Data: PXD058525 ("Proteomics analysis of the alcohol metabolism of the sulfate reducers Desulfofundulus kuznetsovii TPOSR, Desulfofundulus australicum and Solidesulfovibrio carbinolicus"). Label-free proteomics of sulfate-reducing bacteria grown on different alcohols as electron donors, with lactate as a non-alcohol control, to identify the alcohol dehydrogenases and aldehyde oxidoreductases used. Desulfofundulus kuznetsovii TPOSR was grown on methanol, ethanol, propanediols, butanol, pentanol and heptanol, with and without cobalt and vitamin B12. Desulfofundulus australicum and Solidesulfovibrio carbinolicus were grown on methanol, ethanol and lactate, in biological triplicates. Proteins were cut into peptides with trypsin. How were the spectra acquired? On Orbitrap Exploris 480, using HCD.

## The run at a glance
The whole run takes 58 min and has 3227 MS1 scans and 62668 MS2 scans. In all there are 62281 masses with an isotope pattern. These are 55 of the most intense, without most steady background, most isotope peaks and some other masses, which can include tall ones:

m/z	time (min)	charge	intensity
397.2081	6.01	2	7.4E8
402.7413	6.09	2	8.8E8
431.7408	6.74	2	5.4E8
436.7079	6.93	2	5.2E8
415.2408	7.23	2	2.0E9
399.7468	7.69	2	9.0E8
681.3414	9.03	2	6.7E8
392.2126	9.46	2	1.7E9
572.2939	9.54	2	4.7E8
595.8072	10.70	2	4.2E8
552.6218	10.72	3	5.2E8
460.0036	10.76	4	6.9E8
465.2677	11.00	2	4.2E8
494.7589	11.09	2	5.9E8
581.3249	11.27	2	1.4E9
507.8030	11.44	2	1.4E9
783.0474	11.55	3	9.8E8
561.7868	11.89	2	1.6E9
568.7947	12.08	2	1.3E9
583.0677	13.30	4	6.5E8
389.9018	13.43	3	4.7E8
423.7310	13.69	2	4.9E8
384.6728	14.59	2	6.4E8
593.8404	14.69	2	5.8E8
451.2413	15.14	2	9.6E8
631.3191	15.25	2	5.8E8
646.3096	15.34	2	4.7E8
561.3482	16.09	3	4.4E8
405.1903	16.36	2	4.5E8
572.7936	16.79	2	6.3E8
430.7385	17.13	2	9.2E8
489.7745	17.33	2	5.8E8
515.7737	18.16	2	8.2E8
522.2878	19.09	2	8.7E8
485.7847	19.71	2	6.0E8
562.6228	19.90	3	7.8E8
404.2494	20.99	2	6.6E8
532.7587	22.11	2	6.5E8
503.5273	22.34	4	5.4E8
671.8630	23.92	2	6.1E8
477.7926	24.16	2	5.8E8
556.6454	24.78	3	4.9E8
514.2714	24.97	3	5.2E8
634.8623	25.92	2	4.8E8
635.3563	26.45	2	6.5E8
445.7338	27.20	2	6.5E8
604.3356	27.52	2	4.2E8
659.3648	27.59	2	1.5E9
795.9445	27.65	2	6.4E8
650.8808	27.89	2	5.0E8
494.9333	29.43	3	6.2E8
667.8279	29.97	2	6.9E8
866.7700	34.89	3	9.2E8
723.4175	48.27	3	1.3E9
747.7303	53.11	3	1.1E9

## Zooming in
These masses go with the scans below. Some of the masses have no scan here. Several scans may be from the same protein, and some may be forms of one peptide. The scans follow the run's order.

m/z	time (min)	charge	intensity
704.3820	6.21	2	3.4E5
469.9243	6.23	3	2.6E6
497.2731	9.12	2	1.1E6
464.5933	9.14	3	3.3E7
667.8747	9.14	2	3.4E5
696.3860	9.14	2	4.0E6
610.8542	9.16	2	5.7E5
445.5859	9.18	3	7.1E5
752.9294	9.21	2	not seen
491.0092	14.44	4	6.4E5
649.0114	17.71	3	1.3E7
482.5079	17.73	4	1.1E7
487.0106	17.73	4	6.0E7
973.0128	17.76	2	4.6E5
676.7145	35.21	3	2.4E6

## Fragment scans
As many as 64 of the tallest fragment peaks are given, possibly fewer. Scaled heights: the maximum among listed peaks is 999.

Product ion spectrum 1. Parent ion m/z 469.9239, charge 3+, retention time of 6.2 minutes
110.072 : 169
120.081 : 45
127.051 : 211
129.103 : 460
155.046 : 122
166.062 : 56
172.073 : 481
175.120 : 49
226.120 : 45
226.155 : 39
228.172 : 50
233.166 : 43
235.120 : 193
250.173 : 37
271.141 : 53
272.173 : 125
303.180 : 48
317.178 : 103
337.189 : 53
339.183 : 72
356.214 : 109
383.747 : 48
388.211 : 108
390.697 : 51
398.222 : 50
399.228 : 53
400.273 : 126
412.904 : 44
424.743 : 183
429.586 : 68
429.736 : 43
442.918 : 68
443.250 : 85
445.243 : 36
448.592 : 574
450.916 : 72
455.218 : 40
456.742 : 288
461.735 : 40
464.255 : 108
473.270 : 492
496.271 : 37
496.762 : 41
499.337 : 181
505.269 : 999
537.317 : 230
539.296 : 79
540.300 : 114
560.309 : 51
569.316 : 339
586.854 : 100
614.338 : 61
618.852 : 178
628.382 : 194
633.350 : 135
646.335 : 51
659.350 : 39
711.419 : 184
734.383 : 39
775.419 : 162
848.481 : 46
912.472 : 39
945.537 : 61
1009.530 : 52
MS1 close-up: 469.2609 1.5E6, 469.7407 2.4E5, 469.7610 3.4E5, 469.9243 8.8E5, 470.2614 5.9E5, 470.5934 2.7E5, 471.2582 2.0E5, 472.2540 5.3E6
Peptide call: GNVKPHM(ox)EVKPR, probability 0.99
Marked peaks: 110.072 immonium H, 155.046 b_2-NH3, 172.073 b_2, 175.120 y_1, 226.155 internal KP, 228.172 internal VK, 235.120 internal PH, 250.173 y_4²⁺, 271.141 b_3, 272.173 y_2, 317.178 b_6²⁺, 356.214 y_6-CH4SO²⁺, 388.211 y_6²⁺, 390.697 b_7²⁺, 400.273 y_3, 412.904 y_10³⁺, 424.743 y_7-CH4SO²⁺, 448.592 prec-CH4SO³⁺, 450.916 y_11³⁺, 455.218 b_8²⁺, 456.742 y_7²⁺, 473.270 y_8-CH4SO²⁺, 499.337 y_4, 505.269 y_8²⁺, 537.317 y_9-CH4SO²⁺, 560.309 y_9-H2O²⁺, 569.316 y_9²⁺, 586.854 y_10-CH4SO²⁺, 618.852 y_10²⁺, 628.382 y_5, 633.350 b_6, 711.419 y_6-CH4SO, 775.419 y_6, 848.481 y_7-CH4SO, 912.472 y_7, 945.537 y_8-CH4SO, 1009.530 y_8

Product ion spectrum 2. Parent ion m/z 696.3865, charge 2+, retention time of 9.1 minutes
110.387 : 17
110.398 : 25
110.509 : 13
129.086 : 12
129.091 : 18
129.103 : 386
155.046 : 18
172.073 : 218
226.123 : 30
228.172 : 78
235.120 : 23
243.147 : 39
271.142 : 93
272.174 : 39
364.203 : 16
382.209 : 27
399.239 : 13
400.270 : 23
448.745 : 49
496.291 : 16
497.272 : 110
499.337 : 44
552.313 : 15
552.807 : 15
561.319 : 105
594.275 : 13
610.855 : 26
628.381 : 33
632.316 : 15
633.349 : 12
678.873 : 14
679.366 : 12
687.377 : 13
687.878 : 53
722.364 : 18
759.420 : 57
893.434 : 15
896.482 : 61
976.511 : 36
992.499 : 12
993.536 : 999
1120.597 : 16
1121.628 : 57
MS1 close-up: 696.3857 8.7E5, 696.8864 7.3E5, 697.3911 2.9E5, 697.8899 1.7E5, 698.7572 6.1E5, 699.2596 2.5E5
Compared with scan 1, the neutral mass is about 15.99 Da lighter. The peaks in common include that scan's b_2, b_3, b_6, y_2, y_3, y_4 and y_5. Shifted by that mass, divided by the ion's charge: scan 1's y_6 to 759.420, y_7 to 896.482, y_7²⁺ to 448.745, y_8 to 993.536, y_8²⁺ to 497.272.
Peptide call: GNVKPHMEVKPR, probability 0.99
Marked peaks: 155.046 b_2-NH3, 172.073 b_2, 228.172 internal VK, 235.120 internal PH, 243.147 a_3, 271.142 b_3, 272.174 y_2, 382.209 b_4-NH3, 399.239 b_4, 400.270 y_3, 448.745 y_7²⁺, 496.291 b_5, 497.272 y_8²⁺, 499.337 y_4, 552.313 y_9-H2O²⁺, 552.807 y_9-NH3²⁺, 561.319 y_9²⁺, 594.275 internal PHMEV, 610.855 y_10²⁺, 628.381 y_5, 633.349 b_6, 687.377 prec-H2O²⁺, 687.878 prec-NH3²⁺, 759.420 y_6, 893.434 b_8, 896.482 y_7, 976.511 y_8-NH3, 992.499 b_9, 993.536 y_8, 1120.597 b_10, 1121.628 y_9

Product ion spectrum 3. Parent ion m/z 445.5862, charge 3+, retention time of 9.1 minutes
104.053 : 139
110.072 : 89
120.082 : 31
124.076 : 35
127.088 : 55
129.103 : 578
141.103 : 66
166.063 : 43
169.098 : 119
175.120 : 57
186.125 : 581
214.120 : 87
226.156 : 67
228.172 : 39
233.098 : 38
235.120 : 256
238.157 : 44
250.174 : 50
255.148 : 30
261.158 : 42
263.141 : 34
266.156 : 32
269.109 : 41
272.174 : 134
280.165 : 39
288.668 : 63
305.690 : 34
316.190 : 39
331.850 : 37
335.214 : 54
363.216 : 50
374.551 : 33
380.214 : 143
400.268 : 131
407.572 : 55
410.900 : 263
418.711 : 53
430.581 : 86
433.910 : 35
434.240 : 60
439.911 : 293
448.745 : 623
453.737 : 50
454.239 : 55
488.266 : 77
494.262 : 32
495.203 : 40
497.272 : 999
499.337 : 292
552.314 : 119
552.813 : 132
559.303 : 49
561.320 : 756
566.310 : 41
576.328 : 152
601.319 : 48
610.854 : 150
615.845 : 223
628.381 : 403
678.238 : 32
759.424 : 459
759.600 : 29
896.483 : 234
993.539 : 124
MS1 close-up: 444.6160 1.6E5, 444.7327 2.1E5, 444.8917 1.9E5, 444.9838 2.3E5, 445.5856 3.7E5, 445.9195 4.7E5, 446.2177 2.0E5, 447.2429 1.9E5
Compared with scan 2, the neutral mass is about 57.02 Da lighter. The peaks in common include scan 2's y_5, y_6, y_7, y_7²⁺, y_8, y_8²⁺, y_9²⁺ and y_10²⁺. Shifted by that mass: that scan's b_3 to 214.120 (b_2 here), b_6 to 576.328 (b_5 here).
Peptide call: NVKPHMEVKPR, probability 0.99
Marked peaks: 104.053 immonium M, 110.072 immonium H, 175.120 y_1, 186.125 a_2, 214.120 b_2, 226.156 internal KP, 228.172 internal VK, 235.120 internal PH, 250.174 y_4²⁺, 255.148 y_2-NH3, 269.109 internal HM, 272.174 y_2, 288.668 b_5²⁺, 305.690 y_5-H2O²⁺, 331.850 y_8³⁺, 363.216 internal KPH, 374.551 y_9³⁺, 380.214 y_6²⁺, 400.268 y_3, 407.572 y_10³⁺, 418.711 b_7²⁺, 439.911 prec-NH3³⁺, 448.745 y_7²⁺, 488.266 y_8-H2O²⁺, 495.203 internal PHME, 497.272 y_8²⁺, 499.337 y_4, 552.314 y_9-H2O²⁺, 552.813 y_9-NH3²⁺, 559.303 b_5-NH3, 561.320 y_9²⁺, 576.328 b_5, 610.854 y_10²⁺, 628.381 y_5, 759.424 y_6, 896.483 y_7, 993.539 y_8

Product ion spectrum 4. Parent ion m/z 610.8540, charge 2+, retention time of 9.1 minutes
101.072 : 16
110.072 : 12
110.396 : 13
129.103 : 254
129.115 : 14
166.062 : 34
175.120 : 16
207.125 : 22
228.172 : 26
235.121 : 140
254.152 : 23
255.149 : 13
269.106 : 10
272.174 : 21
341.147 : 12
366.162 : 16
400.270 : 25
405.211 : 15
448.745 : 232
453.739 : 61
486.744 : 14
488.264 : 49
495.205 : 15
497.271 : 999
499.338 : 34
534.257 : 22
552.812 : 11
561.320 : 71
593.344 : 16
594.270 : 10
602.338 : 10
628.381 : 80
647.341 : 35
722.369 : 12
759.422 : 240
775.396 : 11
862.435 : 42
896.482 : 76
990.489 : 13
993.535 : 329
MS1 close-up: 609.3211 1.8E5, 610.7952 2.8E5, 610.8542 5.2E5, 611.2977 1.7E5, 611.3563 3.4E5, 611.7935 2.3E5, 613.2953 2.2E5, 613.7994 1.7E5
Relative to scan 3, this peptide measures about 114.04 Da lighter. The two peak together, so the shorter may have broken off the longer in the ion source. Recurring here: that scan's y_4, y_5, y_6, y_7, y_7²⁺, y_8, y_8²⁺ and y_9²⁺.
Peptide call: VKPHMEVKPR, probability 0.99
Marked peaks: 110.072 immonium H, 129.115 immonium R, 175.120 y_1, 207.125 internal PH-CO, 228.172 b_2, 235.121 internal PH, 255.149 y_2-NH3, 269.106 internal HM, 272.174 y_2, 366.162 internal PHM, 400.270 y_3, 448.745 y_7²⁺, 488.264 y_8-H2O²⁺, 495.205 internal PHME, 497.271 y_8²⁺, 499.338 y_4, 561.320 y_9²⁺, 594.270 internal PHMEV, 602.338 prec-NH3²⁺, 628.381 y_5, 722.369 b_6, 759.422 y_6, 896.482 y_7, 993.535 y_8

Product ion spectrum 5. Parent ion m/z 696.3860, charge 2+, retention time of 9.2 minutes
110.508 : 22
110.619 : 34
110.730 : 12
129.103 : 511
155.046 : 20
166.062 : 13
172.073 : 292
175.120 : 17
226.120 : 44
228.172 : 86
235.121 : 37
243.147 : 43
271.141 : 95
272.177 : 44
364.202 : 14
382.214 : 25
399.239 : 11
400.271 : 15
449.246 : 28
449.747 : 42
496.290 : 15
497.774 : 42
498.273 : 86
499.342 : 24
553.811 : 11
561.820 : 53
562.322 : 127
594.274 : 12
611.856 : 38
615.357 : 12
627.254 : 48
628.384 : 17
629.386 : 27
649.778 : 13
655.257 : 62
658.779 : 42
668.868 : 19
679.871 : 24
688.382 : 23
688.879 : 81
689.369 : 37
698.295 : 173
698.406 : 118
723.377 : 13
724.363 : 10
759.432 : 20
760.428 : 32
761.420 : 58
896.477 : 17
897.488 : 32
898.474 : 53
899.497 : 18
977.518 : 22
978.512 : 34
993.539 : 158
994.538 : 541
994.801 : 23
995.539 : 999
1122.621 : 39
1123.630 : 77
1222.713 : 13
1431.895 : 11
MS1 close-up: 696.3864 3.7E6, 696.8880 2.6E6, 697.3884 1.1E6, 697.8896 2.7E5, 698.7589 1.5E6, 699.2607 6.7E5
Same precursor as scan 2 and at about the same time. Shared peaks include that scan's b_5, y_2, y_3, y_4, y_5, y_6, y_7 and y_8.
Peptide call: GNVKPHMEVKPR, probability 0.99
Marked peaks: 155.046 b_2-NH3, 172.073 b_2, 175.120 y_1, 243.147 a_3, 271.141 b_3, 272.177 y_2, 382.214 b_4-NH3, 399.239 b_4, 400.271 y_3, 496.290 b_5, 499.342 y_4, 628.384 y_5, 759.432 y_6, 896.477 y_7, 993.539 y_8

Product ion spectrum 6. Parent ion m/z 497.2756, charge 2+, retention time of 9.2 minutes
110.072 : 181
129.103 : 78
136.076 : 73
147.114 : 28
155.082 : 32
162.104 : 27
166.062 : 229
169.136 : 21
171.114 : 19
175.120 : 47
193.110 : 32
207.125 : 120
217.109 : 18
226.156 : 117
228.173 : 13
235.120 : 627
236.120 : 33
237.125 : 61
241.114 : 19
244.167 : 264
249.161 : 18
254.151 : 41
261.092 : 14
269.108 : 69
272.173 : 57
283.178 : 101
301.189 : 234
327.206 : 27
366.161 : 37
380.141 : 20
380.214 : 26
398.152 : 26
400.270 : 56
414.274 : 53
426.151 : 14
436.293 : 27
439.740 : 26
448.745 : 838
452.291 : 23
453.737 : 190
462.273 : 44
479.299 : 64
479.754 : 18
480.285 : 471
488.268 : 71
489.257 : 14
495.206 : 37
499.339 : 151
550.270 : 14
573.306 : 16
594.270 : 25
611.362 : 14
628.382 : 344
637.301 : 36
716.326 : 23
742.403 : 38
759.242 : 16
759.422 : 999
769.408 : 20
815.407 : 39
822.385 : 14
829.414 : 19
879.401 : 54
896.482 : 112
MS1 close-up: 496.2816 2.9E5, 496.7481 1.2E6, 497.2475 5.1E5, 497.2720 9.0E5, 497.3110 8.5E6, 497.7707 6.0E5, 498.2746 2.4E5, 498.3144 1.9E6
Compared with scan 4, the neutral mass is about 227.16 Da lighter. Recurring here: that scan's y_1, y_2, y_3, y_4, y_5, y_6, y_7 and y_7²⁺. Moved by the same mass: that scan's b_6 to 495.206 (b_4 here).
Peptide call: PHMEVKPR, probability 0.90
Marked peaks: 110.072 immonium H, 175.120 y_1, 207.125 a_2, 217.109 b_2-H2O, 226.156 internal KP, 228.173 internal VK, 235.120 b_2, 241.114 internal HM-CO, 261.092 internal ME, 269.108 internal HM, 272.173 y_2, 366.161 b_3, 380.141 internal HME-H2O, 380.214 y_6²⁺, 398.152 internal HME, 400.270 y_3, 439.740 y_7-H2O²⁺, 448.745 y_7²⁺, 488.268 prec-H2O²⁺, 495.206 b_4, 499.339 y_4, 594.270 b_5, 628.382 y_5, 742.403 y_6-NH3, 759.422 y_6, 896.482 y_7

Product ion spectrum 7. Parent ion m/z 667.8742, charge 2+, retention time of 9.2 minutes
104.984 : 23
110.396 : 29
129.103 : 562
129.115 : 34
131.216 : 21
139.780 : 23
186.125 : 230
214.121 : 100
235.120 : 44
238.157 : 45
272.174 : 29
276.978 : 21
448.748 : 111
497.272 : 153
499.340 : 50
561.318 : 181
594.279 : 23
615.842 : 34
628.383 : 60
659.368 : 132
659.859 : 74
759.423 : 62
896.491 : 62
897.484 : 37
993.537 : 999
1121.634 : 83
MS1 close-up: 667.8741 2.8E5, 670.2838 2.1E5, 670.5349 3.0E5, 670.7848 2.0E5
Same neutral mass as scan 3, in a different charge state and at about the same time. Shared peaks include that scan's y_4, y_5, y_6, y_7, y_7²⁺, y_8, y_8²⁺ and y_9²⁺.
Peptide call: NVKPHMEVKPR, probability 0.99
Marked peaks: 129.115 immonium R, 186.125 a_2, 214.121 b_2, 235.120 internal PH, 272.174 y_2, 448.748 y_7²⁺, 497.272 y_8²⁺, 499.340 y_4, 561.318 y_9²⁺, 594.279 internal PHMEV, 628.383 y_5, 659.368 prec-NH3²⁺, 759.423 y_6, 896.491 y_7, 993.537 y_8, 1121.634 y_9

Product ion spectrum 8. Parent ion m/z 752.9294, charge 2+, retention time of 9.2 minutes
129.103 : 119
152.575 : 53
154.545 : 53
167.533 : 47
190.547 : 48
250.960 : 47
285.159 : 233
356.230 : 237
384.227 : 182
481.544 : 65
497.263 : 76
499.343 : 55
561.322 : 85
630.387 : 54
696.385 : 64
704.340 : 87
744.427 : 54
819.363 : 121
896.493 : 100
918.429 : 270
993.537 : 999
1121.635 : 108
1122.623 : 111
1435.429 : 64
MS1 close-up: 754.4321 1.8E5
Against scan 2, this peptide measures about 113.09 Da heavier. Recurring here: that scan's y_4, y_7, y_8, y_9 and y_9²⁺. Moved by the same mass: that scan's b_2 to 285.159 (b_3 here), b_3 to 384.227 (b_4 here).
Peptide call: IGNVKPHMEVKPR, probability 0.99
Marked peaks: 285.159 b_3, 356.230 a_4, 384.227 b_4, 499.343 y_4, 561.322 y_9²⁺, 696.385 y_12²⁺, 744.427 prec-NH3²⁺, 896.493 y_7, 993.537 y_8, 1121.635 y_9

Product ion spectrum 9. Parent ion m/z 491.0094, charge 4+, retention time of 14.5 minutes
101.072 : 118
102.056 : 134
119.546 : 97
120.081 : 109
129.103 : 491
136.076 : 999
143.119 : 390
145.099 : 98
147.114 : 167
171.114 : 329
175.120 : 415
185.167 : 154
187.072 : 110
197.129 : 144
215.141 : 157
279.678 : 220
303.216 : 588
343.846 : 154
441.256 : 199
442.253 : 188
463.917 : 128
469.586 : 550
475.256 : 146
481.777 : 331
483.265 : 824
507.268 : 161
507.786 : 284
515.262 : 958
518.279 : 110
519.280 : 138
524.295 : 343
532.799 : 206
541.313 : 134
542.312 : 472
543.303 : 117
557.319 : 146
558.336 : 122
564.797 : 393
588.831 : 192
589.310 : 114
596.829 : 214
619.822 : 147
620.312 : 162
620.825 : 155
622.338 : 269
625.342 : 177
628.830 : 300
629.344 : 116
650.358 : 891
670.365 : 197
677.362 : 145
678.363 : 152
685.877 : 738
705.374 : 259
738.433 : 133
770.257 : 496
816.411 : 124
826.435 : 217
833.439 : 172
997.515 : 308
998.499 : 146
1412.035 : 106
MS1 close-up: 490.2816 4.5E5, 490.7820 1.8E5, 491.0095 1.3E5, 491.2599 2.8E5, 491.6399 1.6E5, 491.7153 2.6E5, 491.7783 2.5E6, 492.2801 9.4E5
Peptide call: RVGGATYQVPM(ox)EVRPER, probability 0.90
Marked peaks: 101.072 immonium Q, 102.056 immonium E, 120.081 b_2-NH3²⁺, 136.076 immonium Y, 175.120 y_1, 343.846 y_8³⁺, 441.256 b_5, 483.265 y_8-CH4SO²⁺, 515.262 y_8²⁺, 524.295 b_6-H2O, 532.799 y_9-CH4SO²⁺, 542.312 b_6, 557.319 y_4, 564.797 y_9²⁺, 596.829 y_10-CH4SO²⁺, 619.822 y_10-H2O²⁺, 620.312 y_10-NH3²⁺, 628.830 y_10²⁺, 705.374 b_7, 816.411 b_8-NH3, 833.439 b_8

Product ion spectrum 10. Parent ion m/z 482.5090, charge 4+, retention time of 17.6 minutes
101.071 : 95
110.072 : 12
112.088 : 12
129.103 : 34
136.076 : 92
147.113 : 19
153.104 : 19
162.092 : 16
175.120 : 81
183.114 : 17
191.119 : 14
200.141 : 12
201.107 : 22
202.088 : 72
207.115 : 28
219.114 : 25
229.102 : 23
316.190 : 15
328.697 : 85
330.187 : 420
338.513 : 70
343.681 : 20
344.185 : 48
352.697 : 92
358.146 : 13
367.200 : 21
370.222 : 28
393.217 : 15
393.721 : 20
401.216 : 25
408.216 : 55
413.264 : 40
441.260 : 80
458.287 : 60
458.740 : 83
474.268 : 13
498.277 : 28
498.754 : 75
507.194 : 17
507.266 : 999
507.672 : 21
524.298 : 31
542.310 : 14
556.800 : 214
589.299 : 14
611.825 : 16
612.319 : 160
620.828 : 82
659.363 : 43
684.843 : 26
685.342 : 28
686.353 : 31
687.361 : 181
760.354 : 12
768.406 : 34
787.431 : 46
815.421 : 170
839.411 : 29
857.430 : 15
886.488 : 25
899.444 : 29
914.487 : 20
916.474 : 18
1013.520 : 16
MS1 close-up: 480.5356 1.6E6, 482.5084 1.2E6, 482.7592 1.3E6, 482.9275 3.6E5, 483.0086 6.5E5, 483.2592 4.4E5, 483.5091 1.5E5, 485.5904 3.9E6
Peptide call: RVGGAT(-h2o)YQVPMEVRPER, probability 0.75; or other, probability 0.25
Marked peaks: 101.071 immonium Q, 112.088 immonium R-NH3, 136.076 immonium Y, 175.120 y_1, 201.107 internal PM-CO, 229.102 internal PM, 328.697 y_5²⁺, 338.513 y_8³⁺, 344.185 b_7²⁺, 358.146 internal PME, 370.222 b_4, 393.217 y_6²⁺, 401.216 y_3, 408.216 b_8²⁺, 413.264 a_5, 441.260 b_5, 458.740 y_7²⁺, 498.754 y_8-NH3²⁺, 507.266 y_8²⁺, 524.298 b_6, 556.800 y_9²⁺, 611.825 y_10-H2O²⁺, 612.319 y_10-NH3²⁺, 620.828 y_10²⁺, 659.363 a_7, 687.361 b_7, 768.406 y_6-NH3, 787.431 a_8, 815.421 b_8, 886.488 a_9, 899.444 y_7-NH3, 914.487 b_9, 916.474 y_7, 1013.520 y_8

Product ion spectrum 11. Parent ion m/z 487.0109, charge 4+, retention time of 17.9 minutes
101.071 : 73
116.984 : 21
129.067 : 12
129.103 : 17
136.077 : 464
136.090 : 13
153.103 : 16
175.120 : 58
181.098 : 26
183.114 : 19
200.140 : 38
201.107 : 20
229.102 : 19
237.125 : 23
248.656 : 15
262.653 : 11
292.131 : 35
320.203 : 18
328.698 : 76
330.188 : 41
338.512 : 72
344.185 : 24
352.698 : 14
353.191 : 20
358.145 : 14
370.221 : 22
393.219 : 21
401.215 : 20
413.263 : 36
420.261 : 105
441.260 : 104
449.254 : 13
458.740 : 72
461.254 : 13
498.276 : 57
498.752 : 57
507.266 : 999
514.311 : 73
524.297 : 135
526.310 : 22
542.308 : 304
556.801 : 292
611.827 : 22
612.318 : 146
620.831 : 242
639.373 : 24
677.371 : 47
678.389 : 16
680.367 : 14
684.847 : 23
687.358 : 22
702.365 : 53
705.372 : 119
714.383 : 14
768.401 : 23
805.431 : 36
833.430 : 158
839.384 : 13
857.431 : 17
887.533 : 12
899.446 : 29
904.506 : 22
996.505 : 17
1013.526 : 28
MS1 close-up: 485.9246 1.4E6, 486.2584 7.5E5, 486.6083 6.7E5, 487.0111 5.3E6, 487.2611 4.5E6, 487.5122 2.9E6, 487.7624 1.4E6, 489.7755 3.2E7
Against scan 9, the neutral mass is about 15.99 Da lighter. The peaks in common include that scan's b_5, b_6, b_7, b_8 and y_1. Shifted by that mass, divided by the ion's charge: scan 9's y_8²⁺ to 507.266, y_8³⁺ to 338.512, y_9²⁺ to 556.801, y_10²⁺ to 620.831.
Peptide call: RVGGATYQVPMEVRPER, probability 0.99
Marked peaks: 101.071 immonium Q, 129.067 internal GA, 136.077 immonium Y, 175.120 y_1, 201.107 internal PM-CO, 229.102 internal PM, 262.653 b_6-H2O²⁺, 292.131 internal YQ, 328.698 y_5²⁺, 338.512 y_8³⁺, 344.185 b_7-H2O²⁺, 353.191 b_7²⁺, 358.145 internal PME, 370.221 b_4, 393.219 y_6²⁺, 401.215 y_3, 413.263 a_5, 441.260 b_5, 458.740 y_7²⁺, 498.752 y_8-NH3²⁺, 507.266 y_8²⁺, 514.311 a_6, 524.297 b_6-H2O, 542.308 b_6, 556.801 y_9²⁺, 611.827 y_10-H2O²⁺, 612.318 y_10-NH3²⁺, 620.831 y_10²⁺, 687.358 b_7-H2O, 702.365 y_11²⁺, 705.372 b_7, 768.401 y_6-NH3, 805.431 a_8, 833.430 b_8, 899.446 y_7-NH3, 996.505 y_8-NH3, 1013.526 y_8

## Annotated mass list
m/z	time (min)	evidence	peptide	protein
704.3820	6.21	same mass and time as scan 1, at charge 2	GNVKPHM(ox)EVKPR	rpsG
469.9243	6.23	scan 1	GNVKPHM(ox)EVKPR	rpsG
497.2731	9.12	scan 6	PHMEVKPR	rpsG
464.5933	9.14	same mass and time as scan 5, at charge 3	GNVKPHMEVKPR	rpsG
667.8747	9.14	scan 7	NVKPHMEVKPR	rpsG
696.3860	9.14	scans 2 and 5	GNVKPHMEVKPR	rpsG
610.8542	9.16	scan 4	VKPHMEVKPR	rpsG
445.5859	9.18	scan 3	NVKPHMEVKPR	rpsG
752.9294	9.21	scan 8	IGNVKPHMEVKPR	rpsG
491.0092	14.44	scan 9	RVGGATYQVPM(ox)EVRPER	rpsG
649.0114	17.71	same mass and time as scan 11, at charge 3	RVGGATYQVPMEVRPER	rpsG
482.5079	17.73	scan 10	RVGGAT(-h2o)YQVPMEVRPER (uncertain)	rpsG, if the peptide is right
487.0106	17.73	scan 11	RVGGATYQVPMEVRPER	rpsG
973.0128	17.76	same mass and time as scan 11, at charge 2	RVGGATYQVPMEVRPER	rpsG
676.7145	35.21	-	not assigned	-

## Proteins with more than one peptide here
- Scans 1, 2, 3, 4, 5, 6, 7, 8, 9 and 11: 6 peptides of Small ribosomal subunit protein uS7 (rpsG, A0A4P6HMJ3, Solidesulfovibrio carbinolicus). These scans cover residues 66-95 of its 156 residues. Scan 10 may belong here too.